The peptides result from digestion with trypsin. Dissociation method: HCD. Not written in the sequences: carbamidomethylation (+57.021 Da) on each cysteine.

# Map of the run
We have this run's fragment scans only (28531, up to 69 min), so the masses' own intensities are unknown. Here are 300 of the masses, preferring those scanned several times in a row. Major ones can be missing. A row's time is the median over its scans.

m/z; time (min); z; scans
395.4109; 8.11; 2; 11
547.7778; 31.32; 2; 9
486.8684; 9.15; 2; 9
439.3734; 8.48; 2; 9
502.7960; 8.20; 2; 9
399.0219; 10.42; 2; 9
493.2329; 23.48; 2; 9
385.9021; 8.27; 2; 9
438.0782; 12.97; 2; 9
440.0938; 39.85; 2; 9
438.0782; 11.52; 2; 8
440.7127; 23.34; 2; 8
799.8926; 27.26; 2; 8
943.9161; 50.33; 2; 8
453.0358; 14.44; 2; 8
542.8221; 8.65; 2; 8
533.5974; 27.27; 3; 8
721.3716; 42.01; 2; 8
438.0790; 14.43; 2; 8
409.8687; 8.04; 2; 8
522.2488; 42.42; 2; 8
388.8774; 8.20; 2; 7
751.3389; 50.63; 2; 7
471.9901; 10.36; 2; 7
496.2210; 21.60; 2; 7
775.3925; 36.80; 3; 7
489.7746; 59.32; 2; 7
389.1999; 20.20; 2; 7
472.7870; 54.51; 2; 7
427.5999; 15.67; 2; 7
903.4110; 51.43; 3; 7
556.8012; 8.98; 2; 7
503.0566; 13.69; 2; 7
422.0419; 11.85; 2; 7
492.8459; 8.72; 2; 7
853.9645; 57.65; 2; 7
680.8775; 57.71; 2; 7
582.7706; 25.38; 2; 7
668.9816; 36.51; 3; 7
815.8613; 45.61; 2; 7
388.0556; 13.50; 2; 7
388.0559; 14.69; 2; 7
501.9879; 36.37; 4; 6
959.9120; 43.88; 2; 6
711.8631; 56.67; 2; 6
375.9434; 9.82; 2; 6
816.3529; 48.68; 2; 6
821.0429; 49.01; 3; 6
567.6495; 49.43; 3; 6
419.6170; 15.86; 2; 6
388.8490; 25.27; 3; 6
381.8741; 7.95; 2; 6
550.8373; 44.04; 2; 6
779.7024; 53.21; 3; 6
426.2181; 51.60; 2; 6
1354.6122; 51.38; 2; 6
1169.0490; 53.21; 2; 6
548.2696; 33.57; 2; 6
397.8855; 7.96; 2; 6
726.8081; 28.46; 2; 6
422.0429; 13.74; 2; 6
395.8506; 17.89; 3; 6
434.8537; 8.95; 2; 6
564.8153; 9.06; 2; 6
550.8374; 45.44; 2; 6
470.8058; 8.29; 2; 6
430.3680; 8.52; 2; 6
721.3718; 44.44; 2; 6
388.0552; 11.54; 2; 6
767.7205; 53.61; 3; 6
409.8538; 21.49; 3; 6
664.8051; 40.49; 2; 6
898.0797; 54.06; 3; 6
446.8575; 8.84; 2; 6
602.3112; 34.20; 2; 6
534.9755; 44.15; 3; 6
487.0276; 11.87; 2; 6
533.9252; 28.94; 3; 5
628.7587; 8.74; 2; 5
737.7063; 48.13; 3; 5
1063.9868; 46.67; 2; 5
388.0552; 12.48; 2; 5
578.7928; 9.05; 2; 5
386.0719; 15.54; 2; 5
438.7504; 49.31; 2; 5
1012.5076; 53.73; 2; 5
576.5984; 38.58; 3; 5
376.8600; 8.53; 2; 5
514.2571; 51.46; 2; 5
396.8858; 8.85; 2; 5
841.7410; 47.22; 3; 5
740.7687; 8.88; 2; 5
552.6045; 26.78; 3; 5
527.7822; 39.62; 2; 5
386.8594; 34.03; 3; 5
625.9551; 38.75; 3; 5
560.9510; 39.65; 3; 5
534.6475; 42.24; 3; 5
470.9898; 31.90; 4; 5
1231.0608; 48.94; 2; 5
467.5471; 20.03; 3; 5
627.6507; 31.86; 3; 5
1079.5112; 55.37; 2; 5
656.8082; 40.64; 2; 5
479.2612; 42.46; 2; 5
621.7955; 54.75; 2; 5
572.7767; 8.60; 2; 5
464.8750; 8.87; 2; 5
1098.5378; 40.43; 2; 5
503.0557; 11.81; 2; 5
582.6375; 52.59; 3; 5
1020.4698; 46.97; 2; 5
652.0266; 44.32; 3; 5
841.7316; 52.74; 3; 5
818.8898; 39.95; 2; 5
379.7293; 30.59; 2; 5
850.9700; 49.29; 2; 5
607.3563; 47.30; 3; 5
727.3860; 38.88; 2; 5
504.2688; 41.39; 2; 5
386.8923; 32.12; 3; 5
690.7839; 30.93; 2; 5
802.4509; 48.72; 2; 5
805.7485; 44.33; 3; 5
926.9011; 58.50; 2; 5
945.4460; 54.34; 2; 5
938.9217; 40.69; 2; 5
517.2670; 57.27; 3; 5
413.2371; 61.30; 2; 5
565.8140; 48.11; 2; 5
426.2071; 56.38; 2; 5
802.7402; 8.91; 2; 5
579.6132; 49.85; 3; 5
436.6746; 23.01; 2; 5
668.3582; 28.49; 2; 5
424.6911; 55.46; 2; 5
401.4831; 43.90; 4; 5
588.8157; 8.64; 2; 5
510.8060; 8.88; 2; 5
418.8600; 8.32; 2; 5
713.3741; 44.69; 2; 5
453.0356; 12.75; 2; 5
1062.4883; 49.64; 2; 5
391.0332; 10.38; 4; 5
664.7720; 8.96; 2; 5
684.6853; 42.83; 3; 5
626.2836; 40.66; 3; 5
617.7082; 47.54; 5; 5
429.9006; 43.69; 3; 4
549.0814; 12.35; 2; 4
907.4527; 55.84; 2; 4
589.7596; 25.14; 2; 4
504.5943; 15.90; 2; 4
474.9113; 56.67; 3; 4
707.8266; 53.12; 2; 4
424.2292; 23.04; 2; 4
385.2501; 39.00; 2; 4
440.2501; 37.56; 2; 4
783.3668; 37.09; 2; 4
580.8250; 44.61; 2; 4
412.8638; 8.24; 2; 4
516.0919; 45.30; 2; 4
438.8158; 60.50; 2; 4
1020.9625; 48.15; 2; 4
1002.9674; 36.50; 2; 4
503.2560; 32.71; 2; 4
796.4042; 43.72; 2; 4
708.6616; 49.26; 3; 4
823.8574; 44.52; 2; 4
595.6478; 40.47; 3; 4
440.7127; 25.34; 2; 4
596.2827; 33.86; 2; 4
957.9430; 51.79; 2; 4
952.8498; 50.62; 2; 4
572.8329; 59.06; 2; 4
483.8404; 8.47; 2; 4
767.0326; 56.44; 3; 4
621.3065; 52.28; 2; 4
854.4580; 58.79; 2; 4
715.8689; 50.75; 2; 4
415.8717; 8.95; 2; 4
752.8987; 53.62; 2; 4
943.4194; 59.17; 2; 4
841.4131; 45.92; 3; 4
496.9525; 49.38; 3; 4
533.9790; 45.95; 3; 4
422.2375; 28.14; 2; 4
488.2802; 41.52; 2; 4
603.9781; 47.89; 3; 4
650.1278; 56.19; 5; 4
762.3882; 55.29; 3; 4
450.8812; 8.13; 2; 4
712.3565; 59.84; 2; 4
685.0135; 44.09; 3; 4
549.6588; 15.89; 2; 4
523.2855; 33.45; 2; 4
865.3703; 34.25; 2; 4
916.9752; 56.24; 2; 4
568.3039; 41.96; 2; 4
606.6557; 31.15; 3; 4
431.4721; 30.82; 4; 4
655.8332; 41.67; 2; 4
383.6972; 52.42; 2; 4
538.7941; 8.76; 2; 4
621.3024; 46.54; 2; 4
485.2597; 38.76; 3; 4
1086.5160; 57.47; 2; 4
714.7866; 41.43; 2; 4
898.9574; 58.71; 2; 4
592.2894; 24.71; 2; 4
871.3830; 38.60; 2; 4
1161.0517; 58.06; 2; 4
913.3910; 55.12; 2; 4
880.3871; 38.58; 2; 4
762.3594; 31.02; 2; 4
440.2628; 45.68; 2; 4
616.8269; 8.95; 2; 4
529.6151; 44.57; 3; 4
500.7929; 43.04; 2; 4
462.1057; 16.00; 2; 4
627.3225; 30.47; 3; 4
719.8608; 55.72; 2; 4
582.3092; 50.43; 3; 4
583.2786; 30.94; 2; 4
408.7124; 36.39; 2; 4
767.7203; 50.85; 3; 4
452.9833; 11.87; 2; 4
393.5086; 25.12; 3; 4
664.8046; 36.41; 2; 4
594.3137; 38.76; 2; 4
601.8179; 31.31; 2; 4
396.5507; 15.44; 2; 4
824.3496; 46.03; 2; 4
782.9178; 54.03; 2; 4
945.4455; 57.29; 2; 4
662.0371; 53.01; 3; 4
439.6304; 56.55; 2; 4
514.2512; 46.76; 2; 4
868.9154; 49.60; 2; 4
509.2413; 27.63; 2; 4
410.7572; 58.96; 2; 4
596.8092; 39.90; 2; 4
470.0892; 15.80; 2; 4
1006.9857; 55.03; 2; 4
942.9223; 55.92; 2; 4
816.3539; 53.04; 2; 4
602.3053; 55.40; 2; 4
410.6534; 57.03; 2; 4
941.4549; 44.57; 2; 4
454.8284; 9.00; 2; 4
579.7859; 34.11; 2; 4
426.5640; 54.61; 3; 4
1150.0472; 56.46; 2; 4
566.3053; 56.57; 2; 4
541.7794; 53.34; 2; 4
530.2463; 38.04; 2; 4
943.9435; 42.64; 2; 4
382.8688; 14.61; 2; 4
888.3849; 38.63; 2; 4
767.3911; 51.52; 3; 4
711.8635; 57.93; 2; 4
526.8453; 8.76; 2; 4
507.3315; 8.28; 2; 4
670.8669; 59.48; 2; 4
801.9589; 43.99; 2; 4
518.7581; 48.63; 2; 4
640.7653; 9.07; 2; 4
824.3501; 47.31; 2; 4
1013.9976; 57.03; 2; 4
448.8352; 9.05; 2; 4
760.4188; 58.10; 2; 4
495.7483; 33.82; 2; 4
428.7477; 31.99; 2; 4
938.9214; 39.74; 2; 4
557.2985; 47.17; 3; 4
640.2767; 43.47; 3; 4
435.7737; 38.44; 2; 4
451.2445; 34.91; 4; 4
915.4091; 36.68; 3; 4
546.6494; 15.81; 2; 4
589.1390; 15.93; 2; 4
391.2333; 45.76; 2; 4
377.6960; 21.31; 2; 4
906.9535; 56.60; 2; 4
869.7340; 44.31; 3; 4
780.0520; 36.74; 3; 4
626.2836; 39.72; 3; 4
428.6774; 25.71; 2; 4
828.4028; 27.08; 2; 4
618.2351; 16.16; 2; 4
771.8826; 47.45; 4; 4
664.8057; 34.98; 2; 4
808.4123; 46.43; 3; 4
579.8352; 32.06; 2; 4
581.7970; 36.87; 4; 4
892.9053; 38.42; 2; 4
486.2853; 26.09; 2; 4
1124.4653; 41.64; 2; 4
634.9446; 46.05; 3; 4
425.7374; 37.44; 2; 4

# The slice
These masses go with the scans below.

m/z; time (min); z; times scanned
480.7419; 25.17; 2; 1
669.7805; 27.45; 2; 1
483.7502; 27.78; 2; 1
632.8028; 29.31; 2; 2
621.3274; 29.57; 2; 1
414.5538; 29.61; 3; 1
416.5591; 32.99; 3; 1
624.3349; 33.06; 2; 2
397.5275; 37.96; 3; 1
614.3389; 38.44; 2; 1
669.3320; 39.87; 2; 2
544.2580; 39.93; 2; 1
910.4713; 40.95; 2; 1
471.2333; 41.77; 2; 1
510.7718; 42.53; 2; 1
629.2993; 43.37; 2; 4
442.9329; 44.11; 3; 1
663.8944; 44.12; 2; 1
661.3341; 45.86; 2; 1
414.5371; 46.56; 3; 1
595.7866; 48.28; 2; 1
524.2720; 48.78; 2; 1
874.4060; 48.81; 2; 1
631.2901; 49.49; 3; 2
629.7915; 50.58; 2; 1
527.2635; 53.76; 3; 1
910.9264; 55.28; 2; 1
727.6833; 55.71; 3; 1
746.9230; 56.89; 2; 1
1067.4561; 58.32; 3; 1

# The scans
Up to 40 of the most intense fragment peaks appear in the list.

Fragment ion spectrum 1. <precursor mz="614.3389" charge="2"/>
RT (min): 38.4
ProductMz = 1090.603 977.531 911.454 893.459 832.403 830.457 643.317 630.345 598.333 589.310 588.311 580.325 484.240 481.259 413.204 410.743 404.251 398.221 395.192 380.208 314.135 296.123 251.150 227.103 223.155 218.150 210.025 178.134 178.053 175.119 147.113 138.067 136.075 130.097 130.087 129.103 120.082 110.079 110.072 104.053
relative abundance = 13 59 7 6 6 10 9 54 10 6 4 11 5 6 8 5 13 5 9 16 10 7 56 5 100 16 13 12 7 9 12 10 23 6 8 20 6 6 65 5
Ion assignments: y1 +K 147.113; y2 +A 218.150; y4 +SV 404.251; y6 +PE 630.345; y8 +TV 830.457; y9 +F 977.531; y10 +I 1090.603; b2 +HI 251.150; b3 +F 398.221; b5 +TV 598.333; b8 +PES 911.454; y1-H2O 129.103; y1-NH3 130.087; b3-H2O 380.208; b4-H2O 481.259; b5-H2O 580.325; b8-H2O 893.459; a2 223.155; internal PE 227.103; internal PES-H2O 296.123; internal PES 314.135; internal VPES 413.204; internal PESVA 484.240; immonium H 110.072; immonium F 120.082
Best match: HIFTVPESVAK
Estimated probability: 0.99

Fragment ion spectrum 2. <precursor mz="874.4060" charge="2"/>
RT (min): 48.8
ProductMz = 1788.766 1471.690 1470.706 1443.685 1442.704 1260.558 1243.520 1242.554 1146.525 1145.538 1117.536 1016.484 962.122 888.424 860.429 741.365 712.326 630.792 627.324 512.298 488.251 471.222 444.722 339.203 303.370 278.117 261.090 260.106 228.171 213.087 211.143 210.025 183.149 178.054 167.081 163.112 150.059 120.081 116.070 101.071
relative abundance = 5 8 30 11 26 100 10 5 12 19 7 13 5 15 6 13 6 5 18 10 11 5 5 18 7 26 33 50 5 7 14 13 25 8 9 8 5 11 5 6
Ion assignments: y1 +M 150.059; y2 +Q 278.117; y4 +PI 488.251; b4 512.298; b5 +D 627.324; b6 +N 741.365; b7 +F 888.424; b7^2 444.722; b8 +Q 1016.484; b9 +E 1145.538; b10 +D 1260.558; b10^2 630.792; b12 +PI 1470.706; y2-H2O 260.106; y2-NH3 261.090; y4-NH3 471.222; b10-H2O 1242.554; b10-NH3 1243.520; a9 1117.536; a12 1442.704; internal PI-CO 183.149; internal PI 211.143; internal DP 213.087; internal PIQ 339.203; immonium Q 101.071; immonium F 120.081
Best match: RNLQDNFQEDPIQM
Estimated probability: 0.99

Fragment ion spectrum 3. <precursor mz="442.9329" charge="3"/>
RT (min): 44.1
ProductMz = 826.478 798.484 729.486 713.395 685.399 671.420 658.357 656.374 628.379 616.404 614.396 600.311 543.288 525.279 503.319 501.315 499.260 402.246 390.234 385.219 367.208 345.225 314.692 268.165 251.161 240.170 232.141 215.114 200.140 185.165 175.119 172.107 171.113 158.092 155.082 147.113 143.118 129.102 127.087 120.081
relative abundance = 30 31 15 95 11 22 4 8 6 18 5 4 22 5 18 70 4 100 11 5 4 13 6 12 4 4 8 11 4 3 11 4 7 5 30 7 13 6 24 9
Ion assignments: y1 +R 175.119; y2 +G 232.141; y3 +L 345.225; y4 +G 402.246; y5 +V 501.315; y5^2 251.161; y6 +I 614.396; y7 +G 671.420; b5 543.288; b6 +L 656.374; b7 +G 713.395; b8 +I 826.478; y1-NH3 158.092; y2-NH3 215.114; y4-NH3 385.219; b2-NH3^2 127.087; b5-H2O 525.279; a6 628.379; a7 685.399; a8 798.484; internal LG-CO 143.118; internal LG 171.113
Best match: IRGDTLGIVGLGR
Estimated probability: 0.99
Probably co-isolated: GPLLLGSVK/2 at m/z 442.28, with y1 147.113; b2 155.082; b3 268.165; y4 390.234; y5 503.319; y6 616.404; y7 729.486

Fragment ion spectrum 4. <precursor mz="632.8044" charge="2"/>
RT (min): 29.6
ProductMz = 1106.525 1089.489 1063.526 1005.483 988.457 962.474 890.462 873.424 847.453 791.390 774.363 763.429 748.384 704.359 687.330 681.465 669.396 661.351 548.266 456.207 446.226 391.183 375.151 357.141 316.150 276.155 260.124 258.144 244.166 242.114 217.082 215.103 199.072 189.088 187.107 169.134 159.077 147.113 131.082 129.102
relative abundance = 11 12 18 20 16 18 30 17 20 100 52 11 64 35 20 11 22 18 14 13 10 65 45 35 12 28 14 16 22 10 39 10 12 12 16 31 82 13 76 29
Ion assignments: no assignments
Best match: no confident match

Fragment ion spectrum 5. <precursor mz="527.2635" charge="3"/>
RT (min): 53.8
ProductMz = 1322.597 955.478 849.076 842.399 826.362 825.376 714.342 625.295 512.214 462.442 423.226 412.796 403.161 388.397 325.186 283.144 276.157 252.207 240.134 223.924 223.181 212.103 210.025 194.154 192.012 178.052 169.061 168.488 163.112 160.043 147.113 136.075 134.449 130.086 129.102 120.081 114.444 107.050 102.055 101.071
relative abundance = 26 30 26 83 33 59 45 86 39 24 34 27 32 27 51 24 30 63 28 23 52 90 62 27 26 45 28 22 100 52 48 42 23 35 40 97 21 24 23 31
Ion assignments: y1 +K 147.113; y2 +E 276.157; y3 +F 423.226; y5 +QY 714.342; y6 +Q 842.399; y7 +L 955.478; b5 512.214; b6 +L 625.295; y1-H2O 129.102; y1-NH3 130.086; y6-NH3 825.376; b2-NH3 169.061; internal PNL 325.186; immonium Q 101.071; immonium E 102.055; immonium F 120.081; immonium Y 136.075
Best match: ANDPNLLQQYFEK
Estimated probability: 0.99

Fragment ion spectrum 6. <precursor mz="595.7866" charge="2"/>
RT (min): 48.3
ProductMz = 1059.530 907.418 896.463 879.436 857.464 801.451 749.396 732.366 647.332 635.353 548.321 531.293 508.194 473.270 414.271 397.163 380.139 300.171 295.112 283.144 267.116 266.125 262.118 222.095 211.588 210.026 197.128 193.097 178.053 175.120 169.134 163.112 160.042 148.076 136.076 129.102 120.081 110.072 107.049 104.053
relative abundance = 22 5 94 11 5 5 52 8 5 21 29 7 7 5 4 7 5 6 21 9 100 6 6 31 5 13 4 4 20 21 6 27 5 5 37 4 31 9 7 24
Ion assignments: y1 +R 175.120; y4 +PYL 548.321; y5 +S 635.353; y6 +N 749.396; y7 +F 896.463; y8 +Y 1059.530; b2 +MY 295.112; y4-NH3 531.293; y6-NH3 732.366; y7-NH3 879.436; a2 267.116; internal FN 262.118; immonium M 104.053; immonium F 120.081; immonium Y 136.076
Best match: MYFNSPYLR
Estimated probability: 0.99

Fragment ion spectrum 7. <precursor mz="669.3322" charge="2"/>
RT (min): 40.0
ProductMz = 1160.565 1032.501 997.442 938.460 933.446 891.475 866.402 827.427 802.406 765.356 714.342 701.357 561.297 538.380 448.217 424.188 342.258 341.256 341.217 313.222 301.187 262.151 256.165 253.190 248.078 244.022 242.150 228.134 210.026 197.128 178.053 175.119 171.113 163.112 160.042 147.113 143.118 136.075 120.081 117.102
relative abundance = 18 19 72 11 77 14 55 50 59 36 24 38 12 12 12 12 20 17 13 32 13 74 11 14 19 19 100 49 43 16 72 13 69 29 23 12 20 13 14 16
Ion assignments: y1 +R 175.119; y2 +S 262.151; y4 +AD 448.217; y5 +I 561.297; y7 +GM(+15.99) 765.356; y8 +T 866.402; y9 +M 997.442; b2 +IG 171.113; b3 +A 242.150; b4 +V 341.217; y7-CH4SO 701.357; y8-CH4SO 802.406; y9-CH4SO 933.446; y12-CH4SO 1160.565; a2 143.118; a4 313.222; internal GAV 228.134
Best match: IGAVMTGM(+15.99)IADSR
Estimated probability: 0.99

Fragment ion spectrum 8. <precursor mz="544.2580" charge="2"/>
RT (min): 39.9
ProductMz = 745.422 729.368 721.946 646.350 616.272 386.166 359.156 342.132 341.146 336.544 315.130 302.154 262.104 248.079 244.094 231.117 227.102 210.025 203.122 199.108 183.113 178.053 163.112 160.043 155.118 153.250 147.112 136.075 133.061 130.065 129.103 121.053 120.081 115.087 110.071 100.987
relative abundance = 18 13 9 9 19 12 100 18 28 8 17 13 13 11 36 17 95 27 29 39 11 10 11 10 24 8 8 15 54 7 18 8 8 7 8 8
Ion assignments: y1 +N 133.061; y2 +E 262.104; y3 +P 359.156; b2 +VM 231.117; b3 +A 302.154; b6 +AEN 616.272; b7 +I 729.368; y2-H2O 244.094; y3-H2O 341.146; y3-NH3 342.132; a2 203.122; internal PE-CO 199.108; internal PE 227.102; internal AEN 315.130; internal AAEN 386.166
Best match: VMAAENIPEN
Estimated probability: 0.99

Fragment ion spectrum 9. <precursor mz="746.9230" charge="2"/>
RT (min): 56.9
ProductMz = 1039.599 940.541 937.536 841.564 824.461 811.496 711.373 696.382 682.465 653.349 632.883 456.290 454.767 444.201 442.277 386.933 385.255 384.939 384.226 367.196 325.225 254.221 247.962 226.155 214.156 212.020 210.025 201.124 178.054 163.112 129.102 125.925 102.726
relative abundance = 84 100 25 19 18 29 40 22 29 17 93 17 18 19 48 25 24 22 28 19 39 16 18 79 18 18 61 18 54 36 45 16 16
Ion assignments: y3 +PLR 385.255; y4 +A 456.290; y6 +IL 682.465; y7 +E 811.496; y8 +E 940.541; y9 +V 1039.599; y11^2 +PK 632.883
Best match: (+42.01)-ADPKVEEILAPLR
Estimated probability: 0.95

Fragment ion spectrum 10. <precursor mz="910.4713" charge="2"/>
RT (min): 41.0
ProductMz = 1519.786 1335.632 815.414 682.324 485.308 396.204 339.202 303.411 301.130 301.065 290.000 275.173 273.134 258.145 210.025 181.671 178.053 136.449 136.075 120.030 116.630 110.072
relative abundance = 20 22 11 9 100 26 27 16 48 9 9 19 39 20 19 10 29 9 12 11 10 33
Ion assignments: y2 +QK 275.173; y4 +PL 485.308; y14 1519.786; b2 +HY 301.130; b7 815.414; b12 1335.632; y2-NH3 258.145; b3-H2O 396.204; a2 273.134; internal PLQ 339.202; immonium H 110.072; immonium Y 136.075
Best match: HYLSSNLYNSGVPLQK
Estimated probability: 0.90

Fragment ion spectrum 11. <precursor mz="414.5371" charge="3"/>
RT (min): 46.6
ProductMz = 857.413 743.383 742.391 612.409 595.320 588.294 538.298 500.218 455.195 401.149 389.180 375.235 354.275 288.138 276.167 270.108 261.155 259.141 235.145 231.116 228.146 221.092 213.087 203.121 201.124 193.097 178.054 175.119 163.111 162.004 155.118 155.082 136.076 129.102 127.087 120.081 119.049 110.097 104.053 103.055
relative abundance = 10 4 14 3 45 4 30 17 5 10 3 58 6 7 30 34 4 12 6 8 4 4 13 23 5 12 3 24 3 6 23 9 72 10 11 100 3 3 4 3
Ion assignments: y1 +R 175.119; y2 +T 276.167; y3 +V 375.235; y4 +Y 538.298; y5 +G 595.320; y6 +F 742.391; y7 +D 857.413; b2 +VM 231.116; b3 +G 288.138; b5 +PD 500.218; y2-NH3 259.141; a2 203.121; internal GP-CO 127.087; internal GP 155.082; internal GY-CO 193.097; internal VT 201.124; internal PD 213.087; internal GY 221.092; internal GPD 270.108; internal MGPD 401.149; immonium M 104.053; immonium F 120.081; immonium Y 136.076
Best match: VMGPDFGYVTR
Estimated probability: 0.99

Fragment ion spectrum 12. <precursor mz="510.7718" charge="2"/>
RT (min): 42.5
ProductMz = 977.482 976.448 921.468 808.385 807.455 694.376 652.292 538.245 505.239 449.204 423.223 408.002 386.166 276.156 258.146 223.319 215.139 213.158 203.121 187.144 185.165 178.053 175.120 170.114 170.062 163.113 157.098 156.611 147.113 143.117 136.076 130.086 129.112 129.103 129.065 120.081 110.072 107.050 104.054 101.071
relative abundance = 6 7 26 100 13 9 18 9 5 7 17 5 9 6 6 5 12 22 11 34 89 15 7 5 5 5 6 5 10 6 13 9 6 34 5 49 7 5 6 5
Ion assignments: y1 +K 147.113; y2 +E 276.156; y3 +F 423.223; y4 +D 538.245; y5 +N 652.292; y7 +GV 808.385; y8 +L 921.468; b2 +VL 213.158; y1-H2O 129.103; y1-NH3 130.086; y2-H2O 258.146; a2 185.165; internal GV 157.098; internal GVND 386.166; immonium F 120.081
Best match: VLGVNDFEK
Estimated probability: 0.99

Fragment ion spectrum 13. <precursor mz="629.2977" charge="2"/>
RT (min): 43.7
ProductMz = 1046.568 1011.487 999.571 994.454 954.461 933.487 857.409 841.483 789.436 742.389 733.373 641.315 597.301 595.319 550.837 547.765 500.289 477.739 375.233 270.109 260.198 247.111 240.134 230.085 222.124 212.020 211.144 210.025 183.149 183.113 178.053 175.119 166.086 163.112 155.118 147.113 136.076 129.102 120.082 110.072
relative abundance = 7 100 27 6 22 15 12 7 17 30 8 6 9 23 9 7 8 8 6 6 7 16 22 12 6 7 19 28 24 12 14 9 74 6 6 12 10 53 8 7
Compared with scan 11, this peptide measures about 15.99 Da heavier. Recurring here: scan 11's y1, y3, y5, y6 and y7. Shifted by that mass: that scan's b2 to 247.111.
Ion assignments: y1 +R 175.119; y3 +VT 375.233; y5 +GY 595.319; y6 +F 742.389; y7 +D 857.409; y8 +P 954.461; y8^2 477.739; y9 +G 1011.487; b2 +VM(+15.99) 247.111; y9-NH3 994.454; b2-CH4SO 183.113; b3-CH4SO 240.134; precursor-CH4SO^2 597.301; internal GPD 270.109; immonium F 120.082; immonium Y 136.076
Best match: VM(+15.99)GPDFGYVTR
Estimated probability: 0.99

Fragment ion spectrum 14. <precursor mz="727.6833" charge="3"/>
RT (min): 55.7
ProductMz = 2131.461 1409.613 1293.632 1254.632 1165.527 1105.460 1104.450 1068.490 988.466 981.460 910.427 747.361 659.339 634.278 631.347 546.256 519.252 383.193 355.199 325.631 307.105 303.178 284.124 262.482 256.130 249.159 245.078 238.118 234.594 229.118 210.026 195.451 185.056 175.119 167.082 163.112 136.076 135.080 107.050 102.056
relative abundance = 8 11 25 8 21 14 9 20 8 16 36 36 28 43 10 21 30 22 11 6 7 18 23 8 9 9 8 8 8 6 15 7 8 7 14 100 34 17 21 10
Ion assignments: y1 +R 175.119; y2 +Q 303.178; y4 +SE 519.252; y5 +D 634.278; y6 +L 747.361; y7 +Y 910.427; y8 +A 981.460; y9 +S 1068.490; y12 +DEP 1409.613; b3 +PAD 284.124; b4 +V 383.193; b5 +Y 546.256; b6 +L 659.339; a3 256.130; a4 355.199; a6 631.347; internal ID 229.118; internal DE 245.078; immonium E 102.056; immonium Y 136.076
Best match: PADVYLIDEPSAYLDSEQR
Estimated probability: 0.99

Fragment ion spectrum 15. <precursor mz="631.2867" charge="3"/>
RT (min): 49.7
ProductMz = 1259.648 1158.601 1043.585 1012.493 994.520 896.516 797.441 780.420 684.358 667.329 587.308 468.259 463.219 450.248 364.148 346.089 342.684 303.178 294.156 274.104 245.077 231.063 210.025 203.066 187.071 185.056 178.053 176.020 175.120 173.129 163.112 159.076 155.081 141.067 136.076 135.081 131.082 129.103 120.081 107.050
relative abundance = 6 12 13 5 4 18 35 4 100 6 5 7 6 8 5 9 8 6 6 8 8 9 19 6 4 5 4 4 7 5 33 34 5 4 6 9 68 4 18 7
Ion assignments: y1 +R 175.120; y2 +Q 303.178; y3 +F 450.248; y4 +H 587.308; y4^2 294.156; y5 +P 684.358; y5^2 342.684; y6 +L 797.441; y7 +V 896.516; y8 +F 1043.585; y9 +D 1158.601; y10 +T 1259.648; b2 +SA 159.076; b3 +D 274.104; y5-NH3 667.329; y6-NH3 780.420; b2-H2O 141.067; a2 131.082; internal AD 187.071; internal DD-CO 203.066; internal DD 231.063; internal DE 245.077; internal DDD 346.089; internal TDF 364.148; internal TDFV 463.219; immonium F 120.081
Best match: SADDDETDFVLPHFQR
Estimated probability: 0.99

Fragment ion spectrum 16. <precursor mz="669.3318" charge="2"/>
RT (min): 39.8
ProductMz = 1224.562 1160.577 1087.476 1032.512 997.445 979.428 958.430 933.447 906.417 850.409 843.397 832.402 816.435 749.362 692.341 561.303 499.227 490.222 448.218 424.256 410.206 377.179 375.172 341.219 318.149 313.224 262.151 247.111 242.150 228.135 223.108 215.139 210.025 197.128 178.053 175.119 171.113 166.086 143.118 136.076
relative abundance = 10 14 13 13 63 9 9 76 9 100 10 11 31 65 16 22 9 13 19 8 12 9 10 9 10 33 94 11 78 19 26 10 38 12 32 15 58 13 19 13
Same precursor as scan 7 and at about the same time. A modification may sit on another residue here, which would move the fragments between the two sites. Shared peaks include that scan's b2, b3, b4, y1, y2, y4, y5 and y9.
Ion assignments: y1 +R 175.119; y2 +S 262.151; y3 +D 377.179; y4 +A 448.218; y5 +I 561.303; y6 +M 692.341; y7 +G 749.362; y8 +T 850.409; y9 +M(+15.99) 997.445; y9^2 499.227; y12 +GAV 1224.562; b2 +IG 171.113; b3 +A 242.150; b4 +V 341.219; y8-H2O 832.402; y9-CH4SO 933.447; y9-H2O 979.428; y9-H2O^2 490.222; y10-CH4SO 1032.512; y12-CH4SO 1160.577; b5-CH4SO 424.256; a2 143.118; a4 313.224; internal GAV 228.135; internal VM(+15.99) 247.111; internal AVM(+15.99) 318.149; internal GAVM(+15.99) 375.172
Best match: IGAVM(+15.99)TGMIADSR
Estimated probability: 0.99

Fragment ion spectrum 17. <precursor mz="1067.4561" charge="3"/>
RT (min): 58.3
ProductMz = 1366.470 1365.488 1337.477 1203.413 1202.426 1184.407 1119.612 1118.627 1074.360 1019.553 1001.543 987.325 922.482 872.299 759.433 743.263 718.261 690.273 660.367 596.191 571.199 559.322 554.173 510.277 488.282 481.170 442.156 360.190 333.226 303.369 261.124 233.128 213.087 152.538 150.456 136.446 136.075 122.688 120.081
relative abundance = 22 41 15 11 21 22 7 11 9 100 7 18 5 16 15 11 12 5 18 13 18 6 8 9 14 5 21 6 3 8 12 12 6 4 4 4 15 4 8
Ion assignments: y5 488.282; y6 +A 559.322; y7 +T 660.367; y8 +V 759.433; y9 +Y 922.482; y10 +P 1019.553; y10^2 510.277; y11 +V 1118.627; b4 481.170; b5 +D 596.191; b6 +F 743.263; b7 +E 872.299; b8 +D 987.325; b9 +S 1074.360; b10 +Q 1202.426; b11 +Y 1365.488; y10-H2O 1001.543; b10-H2O 1184.407; internal PD 213.087; internal YP-CO 233.128; internal YP 261.124; internal VPY 360.190; internal PDND 442.156; internal PDNDE 571.199; immonium F 120.081; immonium Y 136.075
Best match: (+42.01)-ADHDDFEDSQYPDNDEFVPYVTAGNLGK
Estimated probability: 0.99

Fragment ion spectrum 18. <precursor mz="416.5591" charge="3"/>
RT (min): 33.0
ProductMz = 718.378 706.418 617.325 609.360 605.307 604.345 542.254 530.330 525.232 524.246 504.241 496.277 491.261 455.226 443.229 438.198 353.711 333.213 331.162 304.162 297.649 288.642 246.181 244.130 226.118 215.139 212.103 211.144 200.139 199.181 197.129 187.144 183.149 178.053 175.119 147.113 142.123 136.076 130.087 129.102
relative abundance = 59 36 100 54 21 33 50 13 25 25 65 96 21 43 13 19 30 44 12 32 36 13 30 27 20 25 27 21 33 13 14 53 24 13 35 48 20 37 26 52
Ion assignments: y1 +K 147.113; y2 +V 246.181; y3 +S 333.213; y4 +Y 496.277; y5 +L 609.360; y6 +P 706.418; y6^2 353.711; b2 +KD 244.130; b4 +PN 455.226; b5 +S 542.254; y1-H2O 129.102; y1-NH3 130.087; b2-H2O 226.118; b4-NH3 438.198; b5-H2O 524.246; b5-NH3 525.232; internal PL-CO 183.149; internal PL 211.144; internal PN 212.103; immonium Y 136.076
Best match: KDPNSPLYSVK
Estimated probability: 0.99

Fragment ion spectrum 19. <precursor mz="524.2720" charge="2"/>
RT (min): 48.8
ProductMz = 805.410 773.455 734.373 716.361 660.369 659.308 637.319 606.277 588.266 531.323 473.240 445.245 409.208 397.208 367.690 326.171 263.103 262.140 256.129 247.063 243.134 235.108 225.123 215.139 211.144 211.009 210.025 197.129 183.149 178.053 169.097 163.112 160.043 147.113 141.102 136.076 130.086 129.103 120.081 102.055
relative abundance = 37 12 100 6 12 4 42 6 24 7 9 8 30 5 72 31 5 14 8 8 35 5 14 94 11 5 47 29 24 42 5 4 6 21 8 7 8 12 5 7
Ion assignments: y1 +K 147.113; y2 +D 262.140; y3 +F 409.208; y5 +LD 637.319; y6 +P 734.373; y6^2 367.690; y7 +A 805.410; b2 +EL 243.134; y1-H2O 129.103; y1-NH3 130.086; y6-H2O 716.361; b2-H2O 225.123; a1 102.055; a2 215.139; internal AP-CO 141.102; internal AP 169.097; internal PL-CO 183.149; internal PL 211.144; internal DF-CO 235.108; internal DF 263.103; internal PLD 326.171; internal APLD 397.208; internal PLDF 473.240; internal PLDFD 588.266; immonium F 120.081
Best match: ELAPLDFDK
Estimated probability: 0.99

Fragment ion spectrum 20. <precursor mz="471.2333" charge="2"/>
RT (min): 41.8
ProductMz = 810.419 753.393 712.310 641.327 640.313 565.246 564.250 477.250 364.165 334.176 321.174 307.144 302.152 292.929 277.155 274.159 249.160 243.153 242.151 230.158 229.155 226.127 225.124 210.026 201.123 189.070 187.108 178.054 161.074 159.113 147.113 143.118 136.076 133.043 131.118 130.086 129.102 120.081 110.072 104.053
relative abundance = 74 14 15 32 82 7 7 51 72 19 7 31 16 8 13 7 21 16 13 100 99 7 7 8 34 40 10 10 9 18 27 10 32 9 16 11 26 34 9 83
Ion assignments: y1 +K 147.113; y2 +C 307.144; y3 +G 364.165; y4 +L 477.250; y5 +Y 640.313; y6 +I 753.393; y7 +G 810.419; b2 +MG 189.070; b3 +I 302.152; y1-H2O 129.102; y1-NH3 130.086; a2 161.074; a3 274.159; internal IY-CO 249.160; internal IY 277.155; internal GIY 334.176; immonium M 104.053; immonium C(cam) 133.043; immonium Y 136.076
Best match: MGIYLGCK
Estimated probability: 0.99

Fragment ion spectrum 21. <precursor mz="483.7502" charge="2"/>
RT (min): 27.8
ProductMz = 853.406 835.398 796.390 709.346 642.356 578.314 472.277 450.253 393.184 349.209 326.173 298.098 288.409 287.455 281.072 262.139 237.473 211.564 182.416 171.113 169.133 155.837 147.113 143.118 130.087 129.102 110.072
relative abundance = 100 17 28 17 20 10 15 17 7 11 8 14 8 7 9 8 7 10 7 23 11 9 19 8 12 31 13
Ion assignments: y1 +K 147.113; y3 +TT 349.209; y4 +T 450.253; y5 +Q 578.314; y6 +M 709.346; y7 +S 796.390; y8 +G 853.406; b2 +IG 171.113; y1-H2O 129.102; y1-NH3 130.087; y8-H2O 835.398; a2 143.118
Best match: IGSMQTTTK
Estimated probability: 0.99

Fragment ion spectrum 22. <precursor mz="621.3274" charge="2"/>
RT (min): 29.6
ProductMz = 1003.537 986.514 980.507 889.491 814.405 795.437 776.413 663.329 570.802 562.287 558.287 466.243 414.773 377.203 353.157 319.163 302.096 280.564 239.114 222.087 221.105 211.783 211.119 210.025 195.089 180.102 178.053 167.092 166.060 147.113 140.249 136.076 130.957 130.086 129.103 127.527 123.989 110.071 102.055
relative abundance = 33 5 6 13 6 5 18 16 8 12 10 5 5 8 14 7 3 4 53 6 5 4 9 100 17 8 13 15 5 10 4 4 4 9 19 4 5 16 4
Ion assignments: y1 +K 147.113; y3 +TE 377.203; y5 +GQ 562.287; y6 +T 663.329; y7 +L 776.413; y8 +L 889.491; y9 +N 1003.537; y10^2 +H 570.802; b2 +TH 239.114; b3 +N 353.157; b4 +L 466.243; y1-H2O 129.103; y1-NH3 130.086; y9-NH3 986.514; b2-H2O 221.105; a2 211.119; immonium E 102.055; immonium H 110.071
Best match: THNLLTGQTEK
Estimated probability: 0.99

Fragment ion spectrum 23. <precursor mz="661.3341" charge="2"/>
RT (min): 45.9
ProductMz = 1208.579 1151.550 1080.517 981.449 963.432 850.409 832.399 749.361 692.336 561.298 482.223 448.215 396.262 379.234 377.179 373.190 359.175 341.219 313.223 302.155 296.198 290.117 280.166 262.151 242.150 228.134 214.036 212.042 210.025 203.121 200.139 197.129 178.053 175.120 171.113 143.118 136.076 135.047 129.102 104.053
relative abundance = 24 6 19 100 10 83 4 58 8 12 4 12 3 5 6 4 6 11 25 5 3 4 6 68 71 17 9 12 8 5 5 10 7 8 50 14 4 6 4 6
Against scan 16, the neutral mass is about 16.00 Da lighter. Shared peaks include scan 16's y1, y2, y3, y4, y5, y6, y7 and y8. Shifted by that mass: that scan's y9 to 981.449, y12 to 1208.579.
Ion assignments: y1 +R 175.120; y2 +S 262.151; y3 +D 377.179; y4 +A 448.215; y5 +I 561.298; y6 +M 692.336; y7 +G 749.361; y8 +T 850.409; y9 +M 981.449; y10 +V 1080.517; y11 +A 1151.550; y12 +G 1208.579; b2 +IG 171.113; b3 +A 242.150; b4 +V 341.219; y8-H2O 832.399; y9-H2O 963.432; y9-H2O^2 482.223; a2 143.118; a4 313.223; internal GAV 228.134; internal MTG 290.117; internal AVM 302.155; internal GAVM 359.175; internal GMIA 373.190; immonium M 104.053
Best match: IGAVMTGMIADSR
Estimated probability: 0.99

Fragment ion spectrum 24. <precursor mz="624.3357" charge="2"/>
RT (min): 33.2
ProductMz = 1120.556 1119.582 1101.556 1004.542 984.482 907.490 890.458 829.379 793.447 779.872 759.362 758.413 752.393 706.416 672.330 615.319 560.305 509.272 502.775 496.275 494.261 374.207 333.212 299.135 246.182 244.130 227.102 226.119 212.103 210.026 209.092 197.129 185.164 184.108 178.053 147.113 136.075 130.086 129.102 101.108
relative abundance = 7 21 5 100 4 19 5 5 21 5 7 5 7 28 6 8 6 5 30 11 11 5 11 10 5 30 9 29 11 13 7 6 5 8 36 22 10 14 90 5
The same neutral mass as scan 18, in a different charge state and at about the same time. Recurring here: scan 18's b2, y1, y2, y3, y4 and y6.
Ion assignments: y1 +K 147.113; y2 +V 246.182; y3 +S 333.212; y4 +Y 496.275; y6 +PL 706.416; y7 +S 793.447; y8 +N 907.490; y9 +P 1004.542; y9^2 502.775; b2 +KD 244.130; b7 752.393; b10 +YSV 1101.556; y1-H2O 129.102; y1-NH3 130.086; y8-NH3 890.458; y9-NH3^2 494.261; b2-H2O 226.119; b2-NH3 227.102; b9-H2O 984.482; a1 101.108; internal PN-CO 184.108; internal PN 212.103; internal PNS 299.135; internal PLY 374.207; internal PNSPL 509.272; internal PLYSV 560.305; immonium Y 136.075
Best match: KDPNSPLYSVK
Estimated probability: 0.99

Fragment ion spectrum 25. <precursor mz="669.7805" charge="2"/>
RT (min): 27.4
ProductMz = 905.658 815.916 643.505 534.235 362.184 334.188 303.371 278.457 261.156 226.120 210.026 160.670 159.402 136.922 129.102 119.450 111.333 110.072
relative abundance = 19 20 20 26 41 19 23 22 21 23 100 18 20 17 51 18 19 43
Ion assignments: y2 +NK 261.156; b3 +(-17.03)-QLH 362.184; b5 +GD 534.235; y1-H2O 129.102; a3 334.188; immonium H 110.072
Best match: (-17.03)-QLHGDGNEDENK
Estimated probability: 0.65

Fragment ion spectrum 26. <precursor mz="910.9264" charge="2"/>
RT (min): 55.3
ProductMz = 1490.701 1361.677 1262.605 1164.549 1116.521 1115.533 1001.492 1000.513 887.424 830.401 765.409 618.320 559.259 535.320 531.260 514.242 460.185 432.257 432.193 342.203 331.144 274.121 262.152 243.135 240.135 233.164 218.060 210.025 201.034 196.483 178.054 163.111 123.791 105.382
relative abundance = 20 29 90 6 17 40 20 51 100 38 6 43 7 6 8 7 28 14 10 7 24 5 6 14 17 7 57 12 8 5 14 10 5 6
Ion assignments: y2 +SR 262.152; y4 +GL 432.257; y6 +GE 618.320; y8 +PD 830.401; y9 +G 887.424; y10 +L 1000.513; y11 +D 1115.533; y12 +F 1262.605; y13 +V 1361.677; b2 +GC 218.060; b3 +I 331.144; b4 +E 460.185; b5 +V 559.259; a4 432.193; a5 531.260; internal IE 243.135; internal CI 274.121; internal IEV 342.203
Best match: GCIEVFDLGPDGEGLSR
Estimated probability: 0.99

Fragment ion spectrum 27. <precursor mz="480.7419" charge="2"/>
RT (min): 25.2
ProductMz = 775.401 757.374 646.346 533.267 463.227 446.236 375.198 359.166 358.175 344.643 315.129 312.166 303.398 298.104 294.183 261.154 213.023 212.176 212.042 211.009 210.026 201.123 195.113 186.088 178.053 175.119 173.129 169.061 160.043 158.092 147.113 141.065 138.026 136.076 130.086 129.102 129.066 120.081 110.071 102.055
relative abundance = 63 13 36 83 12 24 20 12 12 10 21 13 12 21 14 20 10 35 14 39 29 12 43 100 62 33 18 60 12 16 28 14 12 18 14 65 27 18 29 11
Ion assignments: y1 +K 147.113; y2 +N 261.154; y3 +N 375.198; y4 +A 446.236; y5 +S 533.267; y6 +L 646.346; y7 +E 775.401; b2 +GQ 186.088; b3 +E 315.129; y1-H2O 129.102; y1-NH3 130.086; y3-NH3 358.175; y7-H2O 757.374; b2-NH3 169.061; b3-NH3 298.104; a2 158.092; internal LS-CO 173.129; internal LS 201.123; immonium E 102.055
Best match: GQELSANNK
Estimated probability: 0.99

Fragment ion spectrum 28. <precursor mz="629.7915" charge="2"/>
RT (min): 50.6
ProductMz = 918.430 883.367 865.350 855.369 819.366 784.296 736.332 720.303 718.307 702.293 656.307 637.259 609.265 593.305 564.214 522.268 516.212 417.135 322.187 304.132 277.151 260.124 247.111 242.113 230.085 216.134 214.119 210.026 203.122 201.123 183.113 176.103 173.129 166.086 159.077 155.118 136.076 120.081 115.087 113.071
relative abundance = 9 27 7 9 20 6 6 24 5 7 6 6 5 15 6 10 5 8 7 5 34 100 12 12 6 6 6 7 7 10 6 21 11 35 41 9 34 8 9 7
Ion assignments: y1 +R(+0.98) 176.103; y2 +T 277.151; b2 +VM(+15.99) 247.111; b3 +G 304.132; b5 +PD 516.212; b7 +FG 720.303; b8 +Y 883.367; y1-NH3 159.077; y2-NH3 260.124; b2-CH4SO 183.113; b7-CH4SO 656.307; b7-H2O 702.293; b8-CH4SO 819.366; b8-H2O 865.350; b9-CH4SO 918.430; a8 855.369; internal VT-CO 173.129; internal VT 201.123; immonium F 120.081; immonium Y 136.076
Best match: VM(+15.99)GPDFGYVTR(+0.98)
Estimated probability: 0.90

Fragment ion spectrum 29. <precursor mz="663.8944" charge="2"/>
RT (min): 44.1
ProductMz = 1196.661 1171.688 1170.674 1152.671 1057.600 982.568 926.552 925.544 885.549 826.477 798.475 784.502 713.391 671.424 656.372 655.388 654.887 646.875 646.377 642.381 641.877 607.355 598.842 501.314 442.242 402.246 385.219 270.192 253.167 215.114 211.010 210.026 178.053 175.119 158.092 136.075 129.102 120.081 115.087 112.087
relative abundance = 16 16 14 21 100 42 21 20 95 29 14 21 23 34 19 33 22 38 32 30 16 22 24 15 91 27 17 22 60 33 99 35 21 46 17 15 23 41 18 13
Same neutral mass as scan 3, in a different charge state and at about the same time. The peaks in common include scan 3's b6, b7, b8, y1, y4, y5 and y7.
Ion assignments: y1 +R 175.119; y4 +GLG 402.246; y5 +V 501.314; y7 +GI 671.424; y8 +L 784.502; y9 +T 885.549; y11 +GD 1057.600; y12^2 +R 607.355; b2 +IR 270.192; b4 +GD 442.242; b6 +TL 656.372; b7 +G 713.391; b8 +I 826.477; b9 +V 925.544; b10 +G 982.568; b12 +LG 1152.671; y1-NH3 158.092; y2-NH3 215.114; y4-NH3 385.219; y12-NH3 1196.661; y12-NH3^2 598.842; b2-NH3 253.167; precursor-H2O^2 654.887; precursor-NH3^2 655.388; immonium R-NH3 112.087; b9 13C 926.552
Best match: IRGDTLGIVGLGR
Estimated probability: 0.99

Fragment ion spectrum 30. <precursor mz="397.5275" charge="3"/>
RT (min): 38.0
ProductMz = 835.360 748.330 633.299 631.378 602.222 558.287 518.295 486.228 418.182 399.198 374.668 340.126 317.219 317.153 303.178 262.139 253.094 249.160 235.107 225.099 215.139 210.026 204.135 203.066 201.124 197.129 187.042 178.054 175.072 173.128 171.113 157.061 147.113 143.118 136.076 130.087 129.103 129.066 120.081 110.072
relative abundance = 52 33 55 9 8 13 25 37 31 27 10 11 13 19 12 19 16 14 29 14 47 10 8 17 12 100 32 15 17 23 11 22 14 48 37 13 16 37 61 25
Ion assignments: y1 +K 147.113; y2 +D 262.139; y3 +H 399.198; y4 +S 486.228; y5 +F 633.299; y5^2 317.153; y6 +D 748.330; y6^2 374.668; y7 +S 835.360; y7^2 418.182; b5 558.287; y1-H2O 129.103; y1-NH3 130.087; y4-NH3^2 235.107; a2 215.139; internal LS-CO 173.128; internal SD-CO 175.072; internal LS 201.124; internal SD 203.066; internal SH 225.099; internal HD 253.094; internal SHD 340.126; immonium H 110.072; immonium F 120.081
Best match: EILSDFSHDK
Estimated probability: 0.99

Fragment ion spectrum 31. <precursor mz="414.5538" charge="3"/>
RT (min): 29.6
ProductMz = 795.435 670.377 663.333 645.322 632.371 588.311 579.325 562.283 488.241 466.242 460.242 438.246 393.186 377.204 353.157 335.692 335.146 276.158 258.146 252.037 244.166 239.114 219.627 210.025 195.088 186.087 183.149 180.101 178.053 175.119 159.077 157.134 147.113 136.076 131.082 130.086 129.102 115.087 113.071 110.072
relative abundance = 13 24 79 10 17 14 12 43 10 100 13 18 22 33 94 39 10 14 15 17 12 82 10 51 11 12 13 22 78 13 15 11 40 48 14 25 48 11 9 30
Same neutral mass as scan 22, in a different charge state and at about the same time. The peaks in common include that scan's b2, b3, b4, y1, y3, y5 and y6.
Ion assignments: y1 +K 147.113; y2 +E 276.158; y3 +T 377.204; y5 +GQ 562.283; y6 +T 663.333; b2 +TH 239.114; b3 +N 353.157; b4 +L 466.242; b5 +L 579.325; y1-H2O 129.102; y1-NH3 130.086; y2-H2O 258.146; y3-H2O^2 180.101; y6-H2O 645.322; b3-H2O 335.146; a4 438.246; internal TG-CO 131.082; internal TG 159.077; internal GQ 186.087; immonium H 110.072
Best match: THNLLTGQTEK
Estimated probability: 0.99

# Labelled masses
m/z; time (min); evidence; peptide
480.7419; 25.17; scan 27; GQELSANNK
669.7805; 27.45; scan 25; (-17.03)-QLHGDGNEDENK (uncertain)
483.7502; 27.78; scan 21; IGSMQTTTK
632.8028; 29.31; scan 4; no label
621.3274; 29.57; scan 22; THNLLTGQTEK
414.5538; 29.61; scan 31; THNLLTGQTEK
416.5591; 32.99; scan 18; KDPNSPLYSVK
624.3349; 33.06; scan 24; KDPNSPLYSVK
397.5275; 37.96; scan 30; EILSDFSHDK
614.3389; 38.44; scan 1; HIFTVPESVAK
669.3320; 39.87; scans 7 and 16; IGAVM(+15.99)TGMIADSR
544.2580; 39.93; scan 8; VMAAENIPEN
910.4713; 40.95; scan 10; HYLSSNLYNSGVPLQK
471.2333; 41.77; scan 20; MGIYLGCK
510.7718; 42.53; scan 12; VLGVNDFEK
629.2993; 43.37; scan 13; VM(+15.99)GPDFGYVTR
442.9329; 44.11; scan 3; IRGDTLGIVGLGR
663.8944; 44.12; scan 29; IRGDTLGIVGLGR
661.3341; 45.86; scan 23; IGAVMTGMIADSR
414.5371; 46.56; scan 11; VMGPDFGYVTR
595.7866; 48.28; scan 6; MYFNSPYLR
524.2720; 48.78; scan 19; ELAPLDFDK
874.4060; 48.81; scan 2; RNLQDNFQEDPIQM
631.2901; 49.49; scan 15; SADDDETDFVLPHFQR
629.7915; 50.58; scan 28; VM(+15.99)GPDFGYVTR(+0.98)
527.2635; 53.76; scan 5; ANDPNLLQQYFEK
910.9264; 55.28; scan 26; GCIEVFDLGPDGEGLSR
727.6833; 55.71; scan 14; PADVYLIDEPSAYLDSEQR
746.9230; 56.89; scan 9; (+42.01)-ADPKVEEILAPLR
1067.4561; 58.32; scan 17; (+42.01)-ADHDDFEDSQYPDNDEFVPYVTAGNLGK